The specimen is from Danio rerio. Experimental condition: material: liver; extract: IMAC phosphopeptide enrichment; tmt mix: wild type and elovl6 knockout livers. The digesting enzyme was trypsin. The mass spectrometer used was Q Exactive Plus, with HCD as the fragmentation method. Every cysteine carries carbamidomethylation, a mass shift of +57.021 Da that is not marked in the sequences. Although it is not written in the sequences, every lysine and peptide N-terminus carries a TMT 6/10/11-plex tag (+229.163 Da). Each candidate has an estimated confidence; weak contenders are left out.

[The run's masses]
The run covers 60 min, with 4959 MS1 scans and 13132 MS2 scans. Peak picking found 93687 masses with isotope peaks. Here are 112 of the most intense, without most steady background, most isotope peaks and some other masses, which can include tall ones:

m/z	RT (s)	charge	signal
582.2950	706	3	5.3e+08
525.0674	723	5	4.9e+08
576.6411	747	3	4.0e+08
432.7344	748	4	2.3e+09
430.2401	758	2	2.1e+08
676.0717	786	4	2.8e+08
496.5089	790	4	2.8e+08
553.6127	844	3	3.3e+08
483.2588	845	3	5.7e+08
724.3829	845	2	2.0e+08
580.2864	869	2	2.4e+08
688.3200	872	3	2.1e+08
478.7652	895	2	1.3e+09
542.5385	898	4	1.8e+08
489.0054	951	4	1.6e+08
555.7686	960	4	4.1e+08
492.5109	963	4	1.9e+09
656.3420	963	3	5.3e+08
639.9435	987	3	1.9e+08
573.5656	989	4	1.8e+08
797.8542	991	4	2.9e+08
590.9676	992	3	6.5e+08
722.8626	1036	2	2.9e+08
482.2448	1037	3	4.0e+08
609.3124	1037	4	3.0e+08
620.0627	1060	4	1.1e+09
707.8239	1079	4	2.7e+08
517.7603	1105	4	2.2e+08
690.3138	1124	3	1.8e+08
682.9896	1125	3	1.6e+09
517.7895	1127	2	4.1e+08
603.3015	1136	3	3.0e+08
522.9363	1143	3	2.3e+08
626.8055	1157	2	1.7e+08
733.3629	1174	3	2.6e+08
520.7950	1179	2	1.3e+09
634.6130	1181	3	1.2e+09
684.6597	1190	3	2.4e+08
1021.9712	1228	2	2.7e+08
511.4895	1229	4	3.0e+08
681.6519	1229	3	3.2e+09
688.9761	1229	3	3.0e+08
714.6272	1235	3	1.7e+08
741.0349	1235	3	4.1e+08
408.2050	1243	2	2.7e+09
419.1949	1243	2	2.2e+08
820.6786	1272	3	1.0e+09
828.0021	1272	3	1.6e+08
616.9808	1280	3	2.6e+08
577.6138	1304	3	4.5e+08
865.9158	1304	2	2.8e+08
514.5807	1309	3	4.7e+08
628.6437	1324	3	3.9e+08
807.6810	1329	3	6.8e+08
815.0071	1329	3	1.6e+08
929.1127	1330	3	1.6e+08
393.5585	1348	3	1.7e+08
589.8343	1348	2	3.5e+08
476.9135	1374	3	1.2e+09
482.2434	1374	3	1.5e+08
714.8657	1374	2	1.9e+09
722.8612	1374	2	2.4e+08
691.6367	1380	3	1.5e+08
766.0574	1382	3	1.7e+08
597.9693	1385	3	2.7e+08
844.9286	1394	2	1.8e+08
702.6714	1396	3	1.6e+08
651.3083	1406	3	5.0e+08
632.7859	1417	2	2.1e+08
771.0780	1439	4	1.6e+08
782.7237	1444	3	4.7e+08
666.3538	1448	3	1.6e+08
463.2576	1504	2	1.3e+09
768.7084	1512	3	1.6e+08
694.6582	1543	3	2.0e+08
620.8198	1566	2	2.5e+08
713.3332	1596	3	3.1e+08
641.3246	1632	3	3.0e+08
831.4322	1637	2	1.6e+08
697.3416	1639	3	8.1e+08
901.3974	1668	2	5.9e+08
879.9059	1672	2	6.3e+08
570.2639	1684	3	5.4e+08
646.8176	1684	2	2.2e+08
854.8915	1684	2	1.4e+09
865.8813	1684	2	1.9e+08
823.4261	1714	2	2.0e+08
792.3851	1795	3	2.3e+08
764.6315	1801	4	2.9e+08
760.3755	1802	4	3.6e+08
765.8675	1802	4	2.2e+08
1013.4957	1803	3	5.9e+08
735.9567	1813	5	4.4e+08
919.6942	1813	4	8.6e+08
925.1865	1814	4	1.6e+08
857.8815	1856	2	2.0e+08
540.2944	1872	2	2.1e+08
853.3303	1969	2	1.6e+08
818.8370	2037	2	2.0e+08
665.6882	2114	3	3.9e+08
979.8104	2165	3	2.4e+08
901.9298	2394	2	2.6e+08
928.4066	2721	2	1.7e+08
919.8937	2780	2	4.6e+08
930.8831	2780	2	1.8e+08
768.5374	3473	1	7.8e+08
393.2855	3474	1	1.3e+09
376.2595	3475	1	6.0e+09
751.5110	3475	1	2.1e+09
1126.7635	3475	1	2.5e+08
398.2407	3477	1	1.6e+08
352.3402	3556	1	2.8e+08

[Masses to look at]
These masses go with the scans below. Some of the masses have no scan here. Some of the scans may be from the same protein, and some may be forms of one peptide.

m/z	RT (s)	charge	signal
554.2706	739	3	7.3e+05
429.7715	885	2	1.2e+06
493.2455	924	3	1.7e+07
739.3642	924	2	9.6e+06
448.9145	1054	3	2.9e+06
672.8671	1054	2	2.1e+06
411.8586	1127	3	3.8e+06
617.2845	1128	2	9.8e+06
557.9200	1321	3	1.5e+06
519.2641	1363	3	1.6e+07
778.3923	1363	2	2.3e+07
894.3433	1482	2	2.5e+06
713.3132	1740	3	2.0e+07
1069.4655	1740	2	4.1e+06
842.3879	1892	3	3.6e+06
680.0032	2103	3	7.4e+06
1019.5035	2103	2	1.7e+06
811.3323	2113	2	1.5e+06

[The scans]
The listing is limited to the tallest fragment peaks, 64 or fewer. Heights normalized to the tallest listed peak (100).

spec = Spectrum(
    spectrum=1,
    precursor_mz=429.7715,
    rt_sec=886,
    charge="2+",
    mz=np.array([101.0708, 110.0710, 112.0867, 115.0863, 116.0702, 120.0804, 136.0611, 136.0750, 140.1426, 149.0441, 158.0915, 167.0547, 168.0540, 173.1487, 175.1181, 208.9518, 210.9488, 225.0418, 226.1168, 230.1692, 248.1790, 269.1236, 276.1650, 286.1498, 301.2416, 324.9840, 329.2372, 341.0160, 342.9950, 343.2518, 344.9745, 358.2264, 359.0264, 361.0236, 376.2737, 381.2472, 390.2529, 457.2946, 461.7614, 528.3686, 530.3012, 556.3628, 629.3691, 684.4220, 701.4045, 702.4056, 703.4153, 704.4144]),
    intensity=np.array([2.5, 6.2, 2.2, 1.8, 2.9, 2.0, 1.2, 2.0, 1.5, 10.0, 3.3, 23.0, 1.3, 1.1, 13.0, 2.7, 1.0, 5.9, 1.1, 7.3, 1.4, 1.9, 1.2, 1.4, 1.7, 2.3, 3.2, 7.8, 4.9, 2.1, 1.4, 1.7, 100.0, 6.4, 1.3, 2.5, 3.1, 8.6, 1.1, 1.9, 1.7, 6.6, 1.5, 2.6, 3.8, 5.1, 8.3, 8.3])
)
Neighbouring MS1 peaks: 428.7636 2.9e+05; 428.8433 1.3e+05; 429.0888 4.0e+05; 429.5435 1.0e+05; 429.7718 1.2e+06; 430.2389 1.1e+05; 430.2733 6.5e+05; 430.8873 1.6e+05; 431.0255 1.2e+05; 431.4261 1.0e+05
Peaks accounted for:
175.1181  y1+ +R
457.2946  b3+ +AVG
556.3628  b4+ +V
684.4220  b6+ +AG
158.0915  y1-NH3+
286.1498  y3-NH3+
528.3686  a4+
112.0867  imm R-NH3
230.1692  intact tag
Leading candidate: AVGVAGR
Estimated probability: 30%
From: Synaptotagmin-10 isoform X1 (syt10, A0A8M6Z5Z8), if the peptide is right

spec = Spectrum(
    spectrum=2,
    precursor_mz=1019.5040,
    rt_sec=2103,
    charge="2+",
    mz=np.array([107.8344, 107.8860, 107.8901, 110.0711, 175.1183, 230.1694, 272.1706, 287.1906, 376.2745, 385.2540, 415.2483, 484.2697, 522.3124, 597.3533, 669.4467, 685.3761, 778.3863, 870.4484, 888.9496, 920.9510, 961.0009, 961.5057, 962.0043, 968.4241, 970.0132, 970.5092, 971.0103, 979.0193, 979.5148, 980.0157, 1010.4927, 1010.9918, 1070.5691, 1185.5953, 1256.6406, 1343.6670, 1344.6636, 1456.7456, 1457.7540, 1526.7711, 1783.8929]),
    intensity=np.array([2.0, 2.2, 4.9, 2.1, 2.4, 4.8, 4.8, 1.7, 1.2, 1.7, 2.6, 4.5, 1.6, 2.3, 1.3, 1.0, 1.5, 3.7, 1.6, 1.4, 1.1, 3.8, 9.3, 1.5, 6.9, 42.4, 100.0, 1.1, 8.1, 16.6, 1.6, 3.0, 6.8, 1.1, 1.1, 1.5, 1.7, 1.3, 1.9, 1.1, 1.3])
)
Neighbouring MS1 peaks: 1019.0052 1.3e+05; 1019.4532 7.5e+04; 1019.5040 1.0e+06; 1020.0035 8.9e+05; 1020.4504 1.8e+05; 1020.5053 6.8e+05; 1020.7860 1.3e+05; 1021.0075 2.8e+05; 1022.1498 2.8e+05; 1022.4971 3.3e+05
Peaks accounted for:
175.1183  y1+ +R
272.1706  y2+ +P
385.2540  y3+ +L
522.3124  y4+ +H
685.3761  y5+ +Y
1070.5691  y9+
1185.5953  y10+ +D
1256.6406  y11+ +A
1343.6670  y12+ +S
1456.7456  y13+ +L
287.1906  b1+ +G
415.2483  b2+ +Q
968.4241  b7+
484.2697  b3-H3PO4+
597.3533  b4-H3PO4+
870.4484  b7-H3PO4+
778.3863  b13-H3PO4++
970.5092  precursor-H3PO4++
1010.4927  precursor-H2O++
1010.9918  precursor-NH3++
110.0711  imm H
230.1694  intact tag
1344.6636  y12+ isotope
1457.7540  y13+ isotope
Leading candidate: GQS[+79.9663]LSADSQGLYHLPR
Estimated probability: 99%
From: GRB2-associated-binding protein 1 isoform X1 (gab1, A0A8M6YUV9)

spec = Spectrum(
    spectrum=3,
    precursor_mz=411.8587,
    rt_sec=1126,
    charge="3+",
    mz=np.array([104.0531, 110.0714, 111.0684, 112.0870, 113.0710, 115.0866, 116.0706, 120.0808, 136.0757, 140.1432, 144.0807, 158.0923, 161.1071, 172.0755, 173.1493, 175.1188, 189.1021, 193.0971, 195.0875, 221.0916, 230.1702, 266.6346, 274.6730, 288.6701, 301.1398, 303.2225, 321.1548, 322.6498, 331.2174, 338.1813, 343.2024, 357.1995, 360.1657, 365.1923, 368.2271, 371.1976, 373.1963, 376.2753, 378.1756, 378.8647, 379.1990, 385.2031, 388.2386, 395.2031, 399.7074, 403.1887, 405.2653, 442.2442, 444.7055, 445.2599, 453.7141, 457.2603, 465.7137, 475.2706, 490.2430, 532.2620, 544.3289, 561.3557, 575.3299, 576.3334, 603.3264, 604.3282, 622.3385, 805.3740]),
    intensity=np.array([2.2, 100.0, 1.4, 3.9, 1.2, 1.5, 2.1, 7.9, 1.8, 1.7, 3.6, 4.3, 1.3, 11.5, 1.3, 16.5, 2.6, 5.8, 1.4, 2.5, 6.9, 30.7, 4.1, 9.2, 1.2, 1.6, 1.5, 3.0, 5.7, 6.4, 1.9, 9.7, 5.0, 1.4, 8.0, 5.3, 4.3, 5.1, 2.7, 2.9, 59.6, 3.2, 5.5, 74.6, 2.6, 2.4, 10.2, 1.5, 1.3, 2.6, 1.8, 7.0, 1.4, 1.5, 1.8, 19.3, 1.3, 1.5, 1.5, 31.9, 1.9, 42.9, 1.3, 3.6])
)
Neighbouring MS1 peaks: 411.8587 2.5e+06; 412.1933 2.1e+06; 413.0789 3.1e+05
Peaks accounted for:
175.1188  y1+ +R
338.1813  y2+ +Y
395.2031  y3+ +G
532.2620  y4+ +H
266.6346  y4++
331.2174  b1+ +T
388.2386  b2+ +G
158.0923  y1-NH3+
321.1548  y2-NH3+
378.1756  y3-NH3+
805.3740  y7-H3PO4+
403.1887  y7-H3PO4++
457.2603  b3-H3PO4+
604.3282  b4-H3PO4+
371.1976  b5-H3PO4++
399.7074  b6-H3PO4++
303.2225  a1+
379.1990  precursor-H3PO4+++
193.0971  internal GY-CO
195.0875  internal HG
221.0916  internal GY
110.0714  imm H
112.0870  imm R-NH3
120.0808  imm F
136.0757  imm Y
230.1702  intact tag
Leading candidate: TGS[+79.9663]FHGYR
Estimated probability: 99%
From: Si:dkeyp-23e4.3 (si:dkeyp-23e4.3, F1Q7X0)

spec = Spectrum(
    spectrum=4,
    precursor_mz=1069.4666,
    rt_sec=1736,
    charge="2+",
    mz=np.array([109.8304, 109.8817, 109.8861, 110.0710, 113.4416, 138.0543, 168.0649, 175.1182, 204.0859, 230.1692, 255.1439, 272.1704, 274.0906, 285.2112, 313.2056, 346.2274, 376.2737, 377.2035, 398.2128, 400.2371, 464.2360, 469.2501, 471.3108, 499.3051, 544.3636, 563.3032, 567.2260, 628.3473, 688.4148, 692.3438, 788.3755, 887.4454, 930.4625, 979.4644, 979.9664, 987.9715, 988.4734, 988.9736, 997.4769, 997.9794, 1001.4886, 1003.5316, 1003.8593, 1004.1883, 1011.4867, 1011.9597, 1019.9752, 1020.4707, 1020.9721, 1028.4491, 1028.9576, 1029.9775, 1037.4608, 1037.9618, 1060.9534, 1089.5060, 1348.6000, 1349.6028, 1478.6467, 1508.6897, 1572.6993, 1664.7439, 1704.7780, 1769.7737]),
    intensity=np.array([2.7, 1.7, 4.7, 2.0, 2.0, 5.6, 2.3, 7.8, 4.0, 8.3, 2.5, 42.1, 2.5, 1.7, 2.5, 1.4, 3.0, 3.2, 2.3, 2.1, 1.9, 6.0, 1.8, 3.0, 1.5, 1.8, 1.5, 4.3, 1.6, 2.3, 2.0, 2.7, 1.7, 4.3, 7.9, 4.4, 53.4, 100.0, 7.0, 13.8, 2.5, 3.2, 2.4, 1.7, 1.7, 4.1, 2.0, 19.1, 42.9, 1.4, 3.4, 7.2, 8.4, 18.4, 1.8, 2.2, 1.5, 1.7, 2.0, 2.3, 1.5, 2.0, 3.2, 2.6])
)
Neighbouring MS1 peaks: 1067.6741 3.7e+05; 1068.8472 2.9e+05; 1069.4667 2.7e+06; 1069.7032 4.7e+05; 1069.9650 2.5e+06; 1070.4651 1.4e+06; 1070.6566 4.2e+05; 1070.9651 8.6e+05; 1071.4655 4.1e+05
Peaks accounted for:
175.1182  y1+ +R
272.1704  y2+ +P
567.2260  y5+ +AGS[+79.9663]
377.2035  b1+ +M[+15.9949]
464.2360  b2+ +S
563.3032  b3+ +V
692.3438  b4+ +E
255.1439  y2-NH3+
398.2128  y4-H3PO4+
469.2501  y5-H3PO4+
1089.5060  y11-H3PO4+
1348.6000  y13-H3PO4+
400.2371  b2-CH4SO+
499.3051  b3-CH4SO+
628.3473  b4-CH4SO+
788.3755  b5-CH4SO+
887.4454  b6-CH4SO+
1001.4886  b7-CH4SO+
1020.4707  precursor-H3PO4++
1037.4608  precursor-CH4SO++
1060.9534  precursor-NH3++
230.1692  intact tag
1020.9721  precursor-H3PO4++ isotope
1037.9618  precursor-CH4SO++ isotope
1349.6028  y13-H3PO4+ isotope
Leading candidate: M[+15.9949]SVECVNSSFANAGS[+79.9663]PR
Estimated probability: 99%
From: Enhancer of mRNA-decapping protein 4 (edc4, Q1LUT1)

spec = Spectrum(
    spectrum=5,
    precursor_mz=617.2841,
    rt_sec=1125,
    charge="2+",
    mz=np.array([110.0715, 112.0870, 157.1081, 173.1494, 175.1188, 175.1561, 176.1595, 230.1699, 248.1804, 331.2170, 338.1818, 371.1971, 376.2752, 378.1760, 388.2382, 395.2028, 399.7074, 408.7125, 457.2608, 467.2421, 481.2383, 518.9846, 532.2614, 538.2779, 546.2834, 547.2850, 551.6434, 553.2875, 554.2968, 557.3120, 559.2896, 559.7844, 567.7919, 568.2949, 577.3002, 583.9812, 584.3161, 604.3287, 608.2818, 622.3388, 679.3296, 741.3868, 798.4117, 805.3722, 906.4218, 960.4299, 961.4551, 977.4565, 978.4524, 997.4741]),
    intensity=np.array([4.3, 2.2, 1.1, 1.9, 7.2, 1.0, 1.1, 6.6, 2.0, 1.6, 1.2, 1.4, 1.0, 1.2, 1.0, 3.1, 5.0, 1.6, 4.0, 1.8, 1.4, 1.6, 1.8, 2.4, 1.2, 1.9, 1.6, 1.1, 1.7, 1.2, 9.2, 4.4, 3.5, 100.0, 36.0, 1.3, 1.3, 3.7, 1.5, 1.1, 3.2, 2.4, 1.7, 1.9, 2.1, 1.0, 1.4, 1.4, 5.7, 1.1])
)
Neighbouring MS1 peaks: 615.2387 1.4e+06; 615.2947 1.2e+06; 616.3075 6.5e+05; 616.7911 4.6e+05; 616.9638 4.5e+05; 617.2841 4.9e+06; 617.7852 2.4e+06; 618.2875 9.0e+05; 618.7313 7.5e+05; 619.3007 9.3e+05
The same neutral mass as scan 3, at another charge and at about the same time. The peaks in common include that scan's b1+, b2+, y1+, y2+, y3+ and y4+.
Peaks accounted for:
175.1188  y1+ +R
338.1818  y2+ +Y
395.2028  y3+ +G
532.2614  y4+ +H
679.3296  y5+ +F
331.2170  b1+ +T
388.2382  b2+ +G
157.1081  y1-H2O+
378.1760  y3-NH3+
805.3722  y7-H3PO4+
457.2608  b3-H3PO4+
604.3287  b4-H3PO4+
741.3868  b5-H3PO4+
371.1971  b5-H3PO4++
798.4117  b6-H3PO4+
399.7074  b6-H3PO4++
481.2383  b7-H3PO4++
568.2949  precursor-H3PO4++
608.2818  precursor-H2O++
110.0715  imm H
112.0870  imm R-NH3
230.1699  intact tag
Leading candidate: TGS[+79.9663]FHGYR
Estimated probability: 99%
From: Si:dkeyp-23e4.3 (si:dkeyp-23e4.3, F1Q7X0)

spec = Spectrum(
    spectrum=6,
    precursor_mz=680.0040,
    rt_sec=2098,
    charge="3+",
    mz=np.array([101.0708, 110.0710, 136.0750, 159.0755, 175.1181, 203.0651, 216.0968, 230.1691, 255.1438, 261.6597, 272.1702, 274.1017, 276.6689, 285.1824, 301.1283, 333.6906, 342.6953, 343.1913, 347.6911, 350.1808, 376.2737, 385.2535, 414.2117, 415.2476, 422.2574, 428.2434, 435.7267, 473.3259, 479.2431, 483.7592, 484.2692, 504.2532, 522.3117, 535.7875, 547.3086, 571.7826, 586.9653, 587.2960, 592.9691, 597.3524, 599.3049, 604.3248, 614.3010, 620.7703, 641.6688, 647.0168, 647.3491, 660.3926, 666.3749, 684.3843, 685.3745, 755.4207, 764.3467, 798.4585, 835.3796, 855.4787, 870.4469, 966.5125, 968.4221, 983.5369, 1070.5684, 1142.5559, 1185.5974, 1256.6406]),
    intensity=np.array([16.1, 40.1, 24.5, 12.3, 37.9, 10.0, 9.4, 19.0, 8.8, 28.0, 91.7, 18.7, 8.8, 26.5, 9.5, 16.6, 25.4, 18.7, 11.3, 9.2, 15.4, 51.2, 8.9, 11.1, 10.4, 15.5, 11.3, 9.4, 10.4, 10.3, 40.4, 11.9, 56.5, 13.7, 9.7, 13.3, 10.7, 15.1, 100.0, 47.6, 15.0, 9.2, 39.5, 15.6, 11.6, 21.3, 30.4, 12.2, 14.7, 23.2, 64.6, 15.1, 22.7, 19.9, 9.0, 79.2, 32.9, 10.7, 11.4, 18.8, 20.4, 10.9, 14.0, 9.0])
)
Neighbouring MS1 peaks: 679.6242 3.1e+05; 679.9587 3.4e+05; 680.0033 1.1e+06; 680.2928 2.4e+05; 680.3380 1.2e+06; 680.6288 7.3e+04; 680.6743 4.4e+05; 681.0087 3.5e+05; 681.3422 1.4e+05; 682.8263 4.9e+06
Same neutral mass as scan 2, in a different charge state and at about the same time. The peaks in common include scan 2's y1+, y2+, y3+, y4+, y5+, y9+, y10+ and y11+.
Peaks accounted for:
175.1181  y1+ +R
272.1702  y2+ +P
385.2535  y3+ +L
522.3117  y4+ +H
261.6597  y4++
685.3745  y5+ +Y
343.1913  y5++
798.4585  y6+ +L
855.4787  y7+ +G
428.2434  y7++
983.5369  y8+ +Q
1070.5684  y9+ +S
535.7875  y9++
1185.5974  y10+ +D
1256.6406  y11+ +A
415.2476  b2+ +GQ
968.4221  b7+
255.1438  y2-NH3+
966.5125  y8-NH3+
483.7592  y8-NH3++
484.2692  b3-H3PO4+
597.3524  b4-H3PO4+
684.3843  b5-H3PO4+
764.3467  b5-H2O+
755.4207  b6-H3PO4+
835.3796  b6-H2O+
870.4469  b7-H3PO4+
1142.5559  b10-H3PO4+
159.0755  internal SA
203.0651  internal DS
216.0968  internal SQ
274.1017  internal SAD
301.1283  internal YH
414.2117  internal LYH
101.0708  imm Q
110.0710  imm H
136.0750  imm Y
230.1691  intact tag
Leading candidate: GQS[+79.9663]LSADSQGLYHLPR
Estimated probability: 99%
From: GRB2-associated-binding protein 1 isoform X1 (gab1, A0A8M6YUV9)

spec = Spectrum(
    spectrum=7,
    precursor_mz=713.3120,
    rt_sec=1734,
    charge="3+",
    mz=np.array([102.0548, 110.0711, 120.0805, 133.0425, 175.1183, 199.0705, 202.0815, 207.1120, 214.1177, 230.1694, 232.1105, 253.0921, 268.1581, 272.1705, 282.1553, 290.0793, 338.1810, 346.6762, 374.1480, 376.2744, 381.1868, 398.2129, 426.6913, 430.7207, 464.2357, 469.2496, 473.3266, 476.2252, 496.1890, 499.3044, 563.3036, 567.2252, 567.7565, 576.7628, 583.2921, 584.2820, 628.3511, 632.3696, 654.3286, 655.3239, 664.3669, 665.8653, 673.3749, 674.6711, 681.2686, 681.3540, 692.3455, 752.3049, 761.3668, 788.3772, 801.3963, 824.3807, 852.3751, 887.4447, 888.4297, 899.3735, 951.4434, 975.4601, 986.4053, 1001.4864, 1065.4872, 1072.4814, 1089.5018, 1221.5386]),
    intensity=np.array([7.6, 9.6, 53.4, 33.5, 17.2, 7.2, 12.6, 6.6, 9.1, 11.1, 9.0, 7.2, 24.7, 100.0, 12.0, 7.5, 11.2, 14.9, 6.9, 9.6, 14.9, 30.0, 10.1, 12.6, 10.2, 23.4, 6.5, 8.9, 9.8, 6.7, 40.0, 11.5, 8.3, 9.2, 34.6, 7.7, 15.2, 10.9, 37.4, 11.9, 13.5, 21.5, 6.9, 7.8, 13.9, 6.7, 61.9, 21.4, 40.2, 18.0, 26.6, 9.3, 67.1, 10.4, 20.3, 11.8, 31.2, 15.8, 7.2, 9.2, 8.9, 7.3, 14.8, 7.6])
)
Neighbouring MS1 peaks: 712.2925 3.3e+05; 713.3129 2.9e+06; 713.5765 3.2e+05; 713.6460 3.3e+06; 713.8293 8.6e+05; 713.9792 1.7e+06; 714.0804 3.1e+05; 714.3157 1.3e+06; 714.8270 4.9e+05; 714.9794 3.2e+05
The same neutral mass as scan 4, in a different charge state and at about the same time. The peaks in common include scan 4's b2+, b3+, b4+, y1+, y2+ and y5+.
Peaks accounted for:
175.1183  y1+ +R
272.1705  y2+ +P
496.1890  y4+ +GS[+79.9663]
567.2252  y5+ +A
681.2686  y6+ +N
752.3049  y7+ +A
899.3735  y8+ +F
986.4053  y9+ +S
464.2357  b2+ +M[+15.9949]S
563.3036  b3+ +V
692.3455  b4+ +E
852.3751  b5+ +C
951.4434  b6+ +V
1065.4872  b7+ +N
398.2129  y4-H3PO4+
469.2496  y5-H3PO4+
583.2921  y6-H3PO4+
654.3286  y7-H3PO4+
801.3963  y8-H3PO4+
888.4297  y9-H3PO4+
975.4601  y10-H3PO4+
1089.5018  y11-H3PO4+
499.3044  b3-CH4SO+
628.3511  b4-CH4SO+
788.3772  b5-CH4SO+
887.4447  b6-CH4SO+
1001.4864  b7-CH4SO+
1221.5386  b9-H2O+
824.3807  a5+
202.0815  internal NS
214.1177  internal VN
290.0793  internal EC
374.1480  internal CVN
102.0548  imm E
120.0805  imm F
133.0425  imm C(cam)
230.1694  intact tag
Leading candidate: M[+15.9949]SVECVNSSFANAGS[+79.9663]PR
Estimated probability: 99%
From: Enhancer of mRNA-decapping protein 4 (edc4, Q1LUT1)

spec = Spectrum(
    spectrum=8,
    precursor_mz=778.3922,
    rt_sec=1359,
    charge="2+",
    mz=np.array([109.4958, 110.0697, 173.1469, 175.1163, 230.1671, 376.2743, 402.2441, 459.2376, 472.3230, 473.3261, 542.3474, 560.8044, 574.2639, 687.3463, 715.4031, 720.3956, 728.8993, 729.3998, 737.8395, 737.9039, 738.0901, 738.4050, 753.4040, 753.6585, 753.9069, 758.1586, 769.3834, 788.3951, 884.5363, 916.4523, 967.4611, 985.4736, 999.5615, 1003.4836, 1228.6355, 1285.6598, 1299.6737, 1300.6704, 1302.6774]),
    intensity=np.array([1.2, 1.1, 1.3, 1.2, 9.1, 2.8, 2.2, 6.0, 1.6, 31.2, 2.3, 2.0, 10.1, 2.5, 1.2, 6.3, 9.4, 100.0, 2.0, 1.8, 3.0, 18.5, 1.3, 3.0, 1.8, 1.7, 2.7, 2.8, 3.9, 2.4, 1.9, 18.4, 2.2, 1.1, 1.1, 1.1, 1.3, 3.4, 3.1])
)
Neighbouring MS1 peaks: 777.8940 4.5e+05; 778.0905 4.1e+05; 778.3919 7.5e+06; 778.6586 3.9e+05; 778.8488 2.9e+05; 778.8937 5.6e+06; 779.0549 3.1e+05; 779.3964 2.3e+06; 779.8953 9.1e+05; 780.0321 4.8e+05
Peaks accounted for:
376.2743  y1+ +K
473.3261  y2+ +P
459.2376  b3+ +GGD
574.2639  b4+ +D
687.3463  b5+ +L
788.3951  b6+ +T
916.4523  b7+ +Q
542.3474  y3-H3PO4+
884.5363  y6-H3PO4+
999.5615  y7-H3PO4+
985.4736  b8-H3PO4+
729.3998  precursor-H3PO4++
769.3834  precursor-H2O++
230.1671  intact tag
Leading candidate: GGDDLTQS[+79.9663]PK
Estimated probability: 99%
From: Enhancer of mRNA-decapping protein 4 (edc4, Q1LUT1)

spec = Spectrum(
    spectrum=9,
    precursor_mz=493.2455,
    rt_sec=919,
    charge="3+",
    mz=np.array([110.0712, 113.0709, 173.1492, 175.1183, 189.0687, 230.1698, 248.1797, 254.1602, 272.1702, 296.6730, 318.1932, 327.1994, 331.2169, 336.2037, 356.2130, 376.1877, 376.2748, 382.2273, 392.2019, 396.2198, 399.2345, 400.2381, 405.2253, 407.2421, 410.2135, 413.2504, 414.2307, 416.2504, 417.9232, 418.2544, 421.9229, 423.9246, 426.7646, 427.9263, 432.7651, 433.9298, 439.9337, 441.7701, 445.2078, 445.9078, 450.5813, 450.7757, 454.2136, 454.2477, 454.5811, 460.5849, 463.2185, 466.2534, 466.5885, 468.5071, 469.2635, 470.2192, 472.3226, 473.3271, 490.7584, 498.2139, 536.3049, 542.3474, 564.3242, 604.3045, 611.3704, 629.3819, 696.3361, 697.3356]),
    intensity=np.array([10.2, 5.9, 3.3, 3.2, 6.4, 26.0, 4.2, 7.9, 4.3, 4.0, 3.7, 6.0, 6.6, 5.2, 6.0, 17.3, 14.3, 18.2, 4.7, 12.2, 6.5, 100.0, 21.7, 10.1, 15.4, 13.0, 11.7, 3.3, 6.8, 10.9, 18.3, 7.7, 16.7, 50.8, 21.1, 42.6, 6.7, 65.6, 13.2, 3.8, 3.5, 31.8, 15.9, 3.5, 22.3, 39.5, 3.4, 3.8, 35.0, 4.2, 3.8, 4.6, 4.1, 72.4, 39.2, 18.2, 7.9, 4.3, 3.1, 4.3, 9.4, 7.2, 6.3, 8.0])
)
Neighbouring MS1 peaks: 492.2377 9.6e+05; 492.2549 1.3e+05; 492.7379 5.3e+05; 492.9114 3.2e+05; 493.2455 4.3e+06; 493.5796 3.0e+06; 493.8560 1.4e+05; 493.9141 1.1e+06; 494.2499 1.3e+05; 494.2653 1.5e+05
Peaks accounted for:
376.2748  y1+ +K
473.3271  y2+ +P
490.7584  y6++
331.2169  b1+ +T
498.2139  b2+ +S[+79.9663]
376.1877  b4++ +PR
542.3474  y3-H3PO4+
629.3819  y4-H3PO4+
441.7701  y6-H3PO4++
400.2381  b2-H3PO4+
327.1994  b4-H3PO4++
454.2136  b6-H3PO4++
470.2192  a2+
460.5849  precursor-H3PO4+++
254.1602  internal PR
230.1698  intact tag
Leading candidate: TS[+79.9663]PRSS[+79.9663]PK
Estimated probability: 90%
Other possibilities: TS[+79.9663]PRS[+79.9663]SPK, probability 5%
From: Enhancer of mRNA-decapping protein 4 (edc4, Q1LUT1)

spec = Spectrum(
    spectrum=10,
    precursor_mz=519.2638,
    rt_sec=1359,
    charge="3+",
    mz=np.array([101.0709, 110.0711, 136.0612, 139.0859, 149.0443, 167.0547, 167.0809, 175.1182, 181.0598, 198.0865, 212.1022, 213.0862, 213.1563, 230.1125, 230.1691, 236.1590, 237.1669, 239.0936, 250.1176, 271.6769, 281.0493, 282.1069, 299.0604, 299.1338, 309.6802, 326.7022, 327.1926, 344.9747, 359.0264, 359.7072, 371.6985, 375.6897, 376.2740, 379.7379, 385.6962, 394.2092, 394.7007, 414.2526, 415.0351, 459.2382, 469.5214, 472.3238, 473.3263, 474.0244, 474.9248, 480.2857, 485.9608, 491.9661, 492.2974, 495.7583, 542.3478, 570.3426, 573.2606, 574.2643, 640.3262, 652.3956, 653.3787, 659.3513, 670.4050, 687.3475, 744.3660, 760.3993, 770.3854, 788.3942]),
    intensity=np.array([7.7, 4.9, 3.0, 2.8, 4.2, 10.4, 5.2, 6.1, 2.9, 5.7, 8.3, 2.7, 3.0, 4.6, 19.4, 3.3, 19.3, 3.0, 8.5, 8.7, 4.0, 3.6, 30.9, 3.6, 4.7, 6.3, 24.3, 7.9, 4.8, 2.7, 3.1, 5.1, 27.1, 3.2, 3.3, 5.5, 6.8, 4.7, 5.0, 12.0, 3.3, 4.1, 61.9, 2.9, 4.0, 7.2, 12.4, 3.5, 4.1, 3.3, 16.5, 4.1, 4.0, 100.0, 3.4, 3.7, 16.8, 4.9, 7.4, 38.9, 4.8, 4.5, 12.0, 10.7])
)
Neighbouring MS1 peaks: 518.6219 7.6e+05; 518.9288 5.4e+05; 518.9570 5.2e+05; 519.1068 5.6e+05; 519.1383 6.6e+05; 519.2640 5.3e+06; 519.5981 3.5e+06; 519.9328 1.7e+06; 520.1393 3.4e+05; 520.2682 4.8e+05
The same neutral mass as scan 8, in a different charge state and at about the same time. Recurring here: scan 8's b3+, b4+, b5+, b6+, y1+ and y2+.
Peaks accounted for:
376.2740  y1+ +K
473.3263  y2+ +P
237.1669  y2++
640.3262  y3+ +S[+79.9663]
459.2382  b3+ +GGD
574.2643  b4+ +D
687.3475  b5+ +L
788.3942  b6+ +T
542.3478  y3-H3PO4+
271.6769  y3-H3PO4++
670.4050  y4-H3PO4+
375.6897  y4-H2O++
770.3854  b6-H2O+
659.3513  a5+
760.3993  a6+
212.1022  internal TQ-H2O
230.1125  internal TQ
101.0709  imm Q
230.1691  intact tag
Leading candidate: GGDDLTQS[+79.9663]PK
Estimated probability: 99%
From: Enhancer of mRNA-decapping protein 4 (edc4, Q1LUT1)

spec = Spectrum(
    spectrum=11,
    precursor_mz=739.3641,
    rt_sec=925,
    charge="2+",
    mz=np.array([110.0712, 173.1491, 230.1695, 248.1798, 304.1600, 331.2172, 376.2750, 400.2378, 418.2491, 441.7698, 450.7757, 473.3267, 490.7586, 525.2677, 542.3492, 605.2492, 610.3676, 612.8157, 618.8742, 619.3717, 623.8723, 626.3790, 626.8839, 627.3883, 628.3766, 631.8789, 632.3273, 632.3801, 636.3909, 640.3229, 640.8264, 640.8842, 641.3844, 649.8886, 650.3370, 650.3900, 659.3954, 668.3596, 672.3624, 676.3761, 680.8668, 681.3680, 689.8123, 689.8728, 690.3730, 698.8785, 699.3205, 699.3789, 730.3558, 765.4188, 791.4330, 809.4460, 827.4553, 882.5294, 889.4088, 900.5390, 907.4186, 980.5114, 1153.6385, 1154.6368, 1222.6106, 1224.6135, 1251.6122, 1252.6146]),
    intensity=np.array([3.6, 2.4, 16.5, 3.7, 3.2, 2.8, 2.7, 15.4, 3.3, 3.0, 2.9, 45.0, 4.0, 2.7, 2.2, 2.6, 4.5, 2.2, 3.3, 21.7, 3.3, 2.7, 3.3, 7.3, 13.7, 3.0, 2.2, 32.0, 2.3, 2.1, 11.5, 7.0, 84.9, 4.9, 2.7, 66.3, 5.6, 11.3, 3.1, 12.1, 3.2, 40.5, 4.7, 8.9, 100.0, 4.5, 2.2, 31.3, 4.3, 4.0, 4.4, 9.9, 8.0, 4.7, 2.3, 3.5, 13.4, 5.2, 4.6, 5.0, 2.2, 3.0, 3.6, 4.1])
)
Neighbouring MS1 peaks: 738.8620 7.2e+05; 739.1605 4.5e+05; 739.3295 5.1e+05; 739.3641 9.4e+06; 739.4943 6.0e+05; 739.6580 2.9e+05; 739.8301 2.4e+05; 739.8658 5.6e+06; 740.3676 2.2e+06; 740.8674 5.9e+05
The same neutral mass as scan 9, in a different charge state and at about the same time. The peaks in common include that scan's b1+, y1+, y2+ and y6++.
Peaks accounted for:
376.2750  y1+ +K
473.3267  y2+ +P
640.3229  y3+ +S[+79.9663]
980.5114  y6+ +PRS
490.7586  y6++
331.2172  b1+ +T
542.3492  y3-H3PO4+
882.5294  y6-H3PO4+
441.7698  y6-H3PO4++
525.2677  y7-H3PO4++
400.2378  b2-H3PO4+
907.4186  b6-H3PO4+
690.3730  precursor-H3PO4++
730.3558  precursor-H2O++
230.1695  intact tag
Leading candidate: TS[+79.9663]PRSS[+79.9663]PK
Estimated probability: 98%
From: Enhancer of mRNA-decapping protein 4 (edc4, Q1LUT1)

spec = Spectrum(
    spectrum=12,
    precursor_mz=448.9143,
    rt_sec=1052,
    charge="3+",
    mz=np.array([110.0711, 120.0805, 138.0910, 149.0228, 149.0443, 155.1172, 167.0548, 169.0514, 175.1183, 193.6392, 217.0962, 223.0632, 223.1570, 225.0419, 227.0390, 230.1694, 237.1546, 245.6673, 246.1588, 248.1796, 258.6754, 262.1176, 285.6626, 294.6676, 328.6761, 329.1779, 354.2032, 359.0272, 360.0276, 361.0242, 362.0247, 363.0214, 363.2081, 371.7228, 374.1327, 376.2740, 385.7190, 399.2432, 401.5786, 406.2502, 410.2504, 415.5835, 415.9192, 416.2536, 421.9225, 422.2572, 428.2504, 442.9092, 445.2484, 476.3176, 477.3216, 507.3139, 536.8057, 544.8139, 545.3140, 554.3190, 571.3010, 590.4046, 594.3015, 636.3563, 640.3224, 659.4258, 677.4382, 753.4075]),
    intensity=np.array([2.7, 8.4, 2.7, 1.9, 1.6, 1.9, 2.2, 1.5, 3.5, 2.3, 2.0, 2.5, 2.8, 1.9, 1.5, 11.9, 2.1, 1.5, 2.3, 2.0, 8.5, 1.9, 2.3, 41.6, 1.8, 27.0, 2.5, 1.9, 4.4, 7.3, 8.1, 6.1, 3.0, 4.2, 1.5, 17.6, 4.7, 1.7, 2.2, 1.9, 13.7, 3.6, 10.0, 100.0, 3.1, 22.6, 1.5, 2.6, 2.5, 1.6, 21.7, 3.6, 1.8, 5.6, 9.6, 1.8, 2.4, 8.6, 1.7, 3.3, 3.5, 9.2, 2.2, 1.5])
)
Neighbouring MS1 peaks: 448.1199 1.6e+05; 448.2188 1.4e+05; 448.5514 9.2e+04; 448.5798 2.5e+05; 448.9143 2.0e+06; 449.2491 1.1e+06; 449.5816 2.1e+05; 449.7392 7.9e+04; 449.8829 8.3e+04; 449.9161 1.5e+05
Peaks accounted for:
376.2740  y1+ +K
477.3216  y2+ +T
590.4046  y3+ +I
193.6392  b1++ +R
237.1546  b2++ +S
294.6676  b3++ +D
659.4258  y4-H3PO4+
571.3010  b3-NH3+
285.6626  b3-H2O++
329.1779  b4-H3PO4++
385.7190  b5-H3PO4++
416.2536  precursor-H3PO4+++
442.9092  precursor-H2O+++
230.1694  intact tag
Leading candidate: RSDS[+79.9663]ITK
Estimated probability: 98%
From: Uncharacterized protein lsp1a isoform X1 (lsp1a, A0A8M1RN68)

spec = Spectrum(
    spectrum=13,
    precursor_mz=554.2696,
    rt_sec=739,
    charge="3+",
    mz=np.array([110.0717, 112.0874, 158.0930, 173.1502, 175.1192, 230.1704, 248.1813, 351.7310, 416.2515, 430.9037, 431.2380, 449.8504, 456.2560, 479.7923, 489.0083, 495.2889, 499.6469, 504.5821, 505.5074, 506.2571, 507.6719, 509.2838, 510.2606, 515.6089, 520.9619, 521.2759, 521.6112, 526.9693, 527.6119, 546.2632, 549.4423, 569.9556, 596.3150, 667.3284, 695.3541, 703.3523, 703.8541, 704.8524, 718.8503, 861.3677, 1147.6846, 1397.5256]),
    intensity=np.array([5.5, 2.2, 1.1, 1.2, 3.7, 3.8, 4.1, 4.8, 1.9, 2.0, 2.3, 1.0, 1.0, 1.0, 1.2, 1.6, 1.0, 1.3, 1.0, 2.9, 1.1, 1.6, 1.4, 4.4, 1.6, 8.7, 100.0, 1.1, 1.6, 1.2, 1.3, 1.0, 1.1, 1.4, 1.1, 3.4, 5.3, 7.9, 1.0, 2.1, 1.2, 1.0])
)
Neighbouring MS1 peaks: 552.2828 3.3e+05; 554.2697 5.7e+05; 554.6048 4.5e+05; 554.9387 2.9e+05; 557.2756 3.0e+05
Peaks accounted for:
175.1192  y1+ +R
351.7310  b2++ +KD
416.2515  b3++ +E
509.2838  b5++ +GE
596.3150  b7++ +SS
158.0930  y1-NH3+
546.2632  y5-H3PO4+
861.3677  y8-H3PO4+
521.6112  precursor-H3PO4+++
112.0874  imm R-NH3
230.1704  intact tag
Leading candidate: KDEGESSQS[+79.9663]R
Estimated probability: 50%
Other possibilities: KDEGESS[+79.9663]QSR, probability 5%; KDEGES[+79.9663]SQSR, probability 5%
From: Enhancer of mRNA-decapping protein 4 (edc4, Q1LUT1), if the peptide is right

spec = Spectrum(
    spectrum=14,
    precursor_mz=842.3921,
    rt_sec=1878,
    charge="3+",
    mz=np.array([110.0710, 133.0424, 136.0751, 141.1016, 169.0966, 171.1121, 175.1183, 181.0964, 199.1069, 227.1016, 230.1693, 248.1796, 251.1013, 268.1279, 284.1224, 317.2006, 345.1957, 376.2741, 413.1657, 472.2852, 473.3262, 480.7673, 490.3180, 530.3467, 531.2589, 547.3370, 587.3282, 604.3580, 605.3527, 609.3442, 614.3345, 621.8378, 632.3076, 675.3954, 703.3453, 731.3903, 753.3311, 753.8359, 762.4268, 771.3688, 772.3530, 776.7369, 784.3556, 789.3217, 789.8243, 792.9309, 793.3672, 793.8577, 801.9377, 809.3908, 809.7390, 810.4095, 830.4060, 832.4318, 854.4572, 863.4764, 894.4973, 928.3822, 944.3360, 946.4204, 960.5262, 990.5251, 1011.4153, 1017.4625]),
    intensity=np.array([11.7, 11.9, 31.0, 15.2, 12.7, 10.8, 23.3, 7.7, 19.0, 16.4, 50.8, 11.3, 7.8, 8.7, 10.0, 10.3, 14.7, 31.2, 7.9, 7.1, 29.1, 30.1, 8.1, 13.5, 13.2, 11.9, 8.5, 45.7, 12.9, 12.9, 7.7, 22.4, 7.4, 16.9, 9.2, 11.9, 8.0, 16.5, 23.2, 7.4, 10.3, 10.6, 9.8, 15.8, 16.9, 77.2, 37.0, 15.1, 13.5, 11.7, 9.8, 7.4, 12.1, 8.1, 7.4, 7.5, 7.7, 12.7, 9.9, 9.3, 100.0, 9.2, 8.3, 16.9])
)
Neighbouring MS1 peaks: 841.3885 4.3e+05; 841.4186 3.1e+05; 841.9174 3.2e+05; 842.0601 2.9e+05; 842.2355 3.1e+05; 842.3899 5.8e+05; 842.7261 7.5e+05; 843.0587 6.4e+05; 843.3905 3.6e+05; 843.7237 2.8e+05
Peaks accounted for:
376.2741  y1+ +K
490.3180  y2+ +N
547.3370  y3+ +G
604.3580  y4+ +G
675.3954  y5+ +A
762.4268  y6+ +S
863.4764  y7+ +T
960.5262  y8+ +P
480.7673  y8++
317.2006  b1+ +S
928.3822  b6+
587.3282  y4-NH3+
614.3345  b4-H3PO4+
830.4060  b6-H3PO4+
1011.4153  b7-H2O+
133.0424  imm C(cam)
136.0751  imm Y
230.1693  intact tag
Leading candidate: SVS[+79.9663]ETDTNYCVPTSAGGNK
Estimated probability: 80%
Other possibilities: SVSET[+79.9663]DTNYCVPTSAGGNK, probability 20%
From: GRB2-associated-binding protein 1 isoform X1 (gab1, A0A8M6YUV9)

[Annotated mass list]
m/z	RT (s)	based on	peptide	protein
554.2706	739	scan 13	KDEGESSQS[+79.9663]R (uncertain)	edc4, if the peptide is right
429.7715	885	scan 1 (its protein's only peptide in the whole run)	AVGVAGR (only a guess)	syt10, if the peptide is right (rests on one peptide)
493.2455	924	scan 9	TS[+79.9663]PRSS[+79.9663]PK (site uncertain)	edc4
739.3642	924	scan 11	TS[+79.9663]PRSS[+79.9663]PK	edc4
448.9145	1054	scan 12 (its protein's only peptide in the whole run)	RSDS[+79.9663]ITK	lsp1a (rests on one peptide)
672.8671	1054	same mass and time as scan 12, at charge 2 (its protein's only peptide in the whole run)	RSDS[+79.9663]ITK	lsp1a (rests on one peptide)
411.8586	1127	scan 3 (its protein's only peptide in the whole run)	TGS[+79.9663]FHGYR	si:dkeyp-23e4.3 (rests on one peptide)
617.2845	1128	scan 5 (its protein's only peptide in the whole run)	TGS[+79.9663]FHGYR	si:dkeyp-23e4.3 (rests on one peptide)
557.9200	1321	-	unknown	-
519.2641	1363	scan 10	GGDDLTQS[+79.9663]PK	edc4
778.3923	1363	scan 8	GGDDLTQS[+79.9663]PK	edc4
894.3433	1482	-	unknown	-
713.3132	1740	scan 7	M[+15.9949]SVECVNSSFANAGS[+79.9663]PR	edc4
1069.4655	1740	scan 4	M[+15.9949]SVECVNSSFANAGS[+79.9663]PR	edc4
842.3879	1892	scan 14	SVS[+79.9663]ETDTNYCVPTSAGGNK (site uncertain)	gab1
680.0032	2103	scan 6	GQS[+79.9663]LSADSQGLYHLPR	gab1
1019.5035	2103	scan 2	GQS[+79.9663]LSADSQGLYHLPR	gab1
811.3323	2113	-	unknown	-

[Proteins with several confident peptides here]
- Scans 2, 6 and 14: 2 peptides of GRB2-associated-binding protein 1 isoform X1 (gab1, A0A8M6YUV9). These scans cover residues 284-299 and 408-426 of its 770 residues.
- Scans 4, 7, 8, 9, 10 and 11: 3 peptides of Enhancer of mRNA-decapping protein 4 (edc4, Q1LUT1). These scans cover residues 629-655 and 899-906 of its 1384 residues. Scan 13 may belong here too.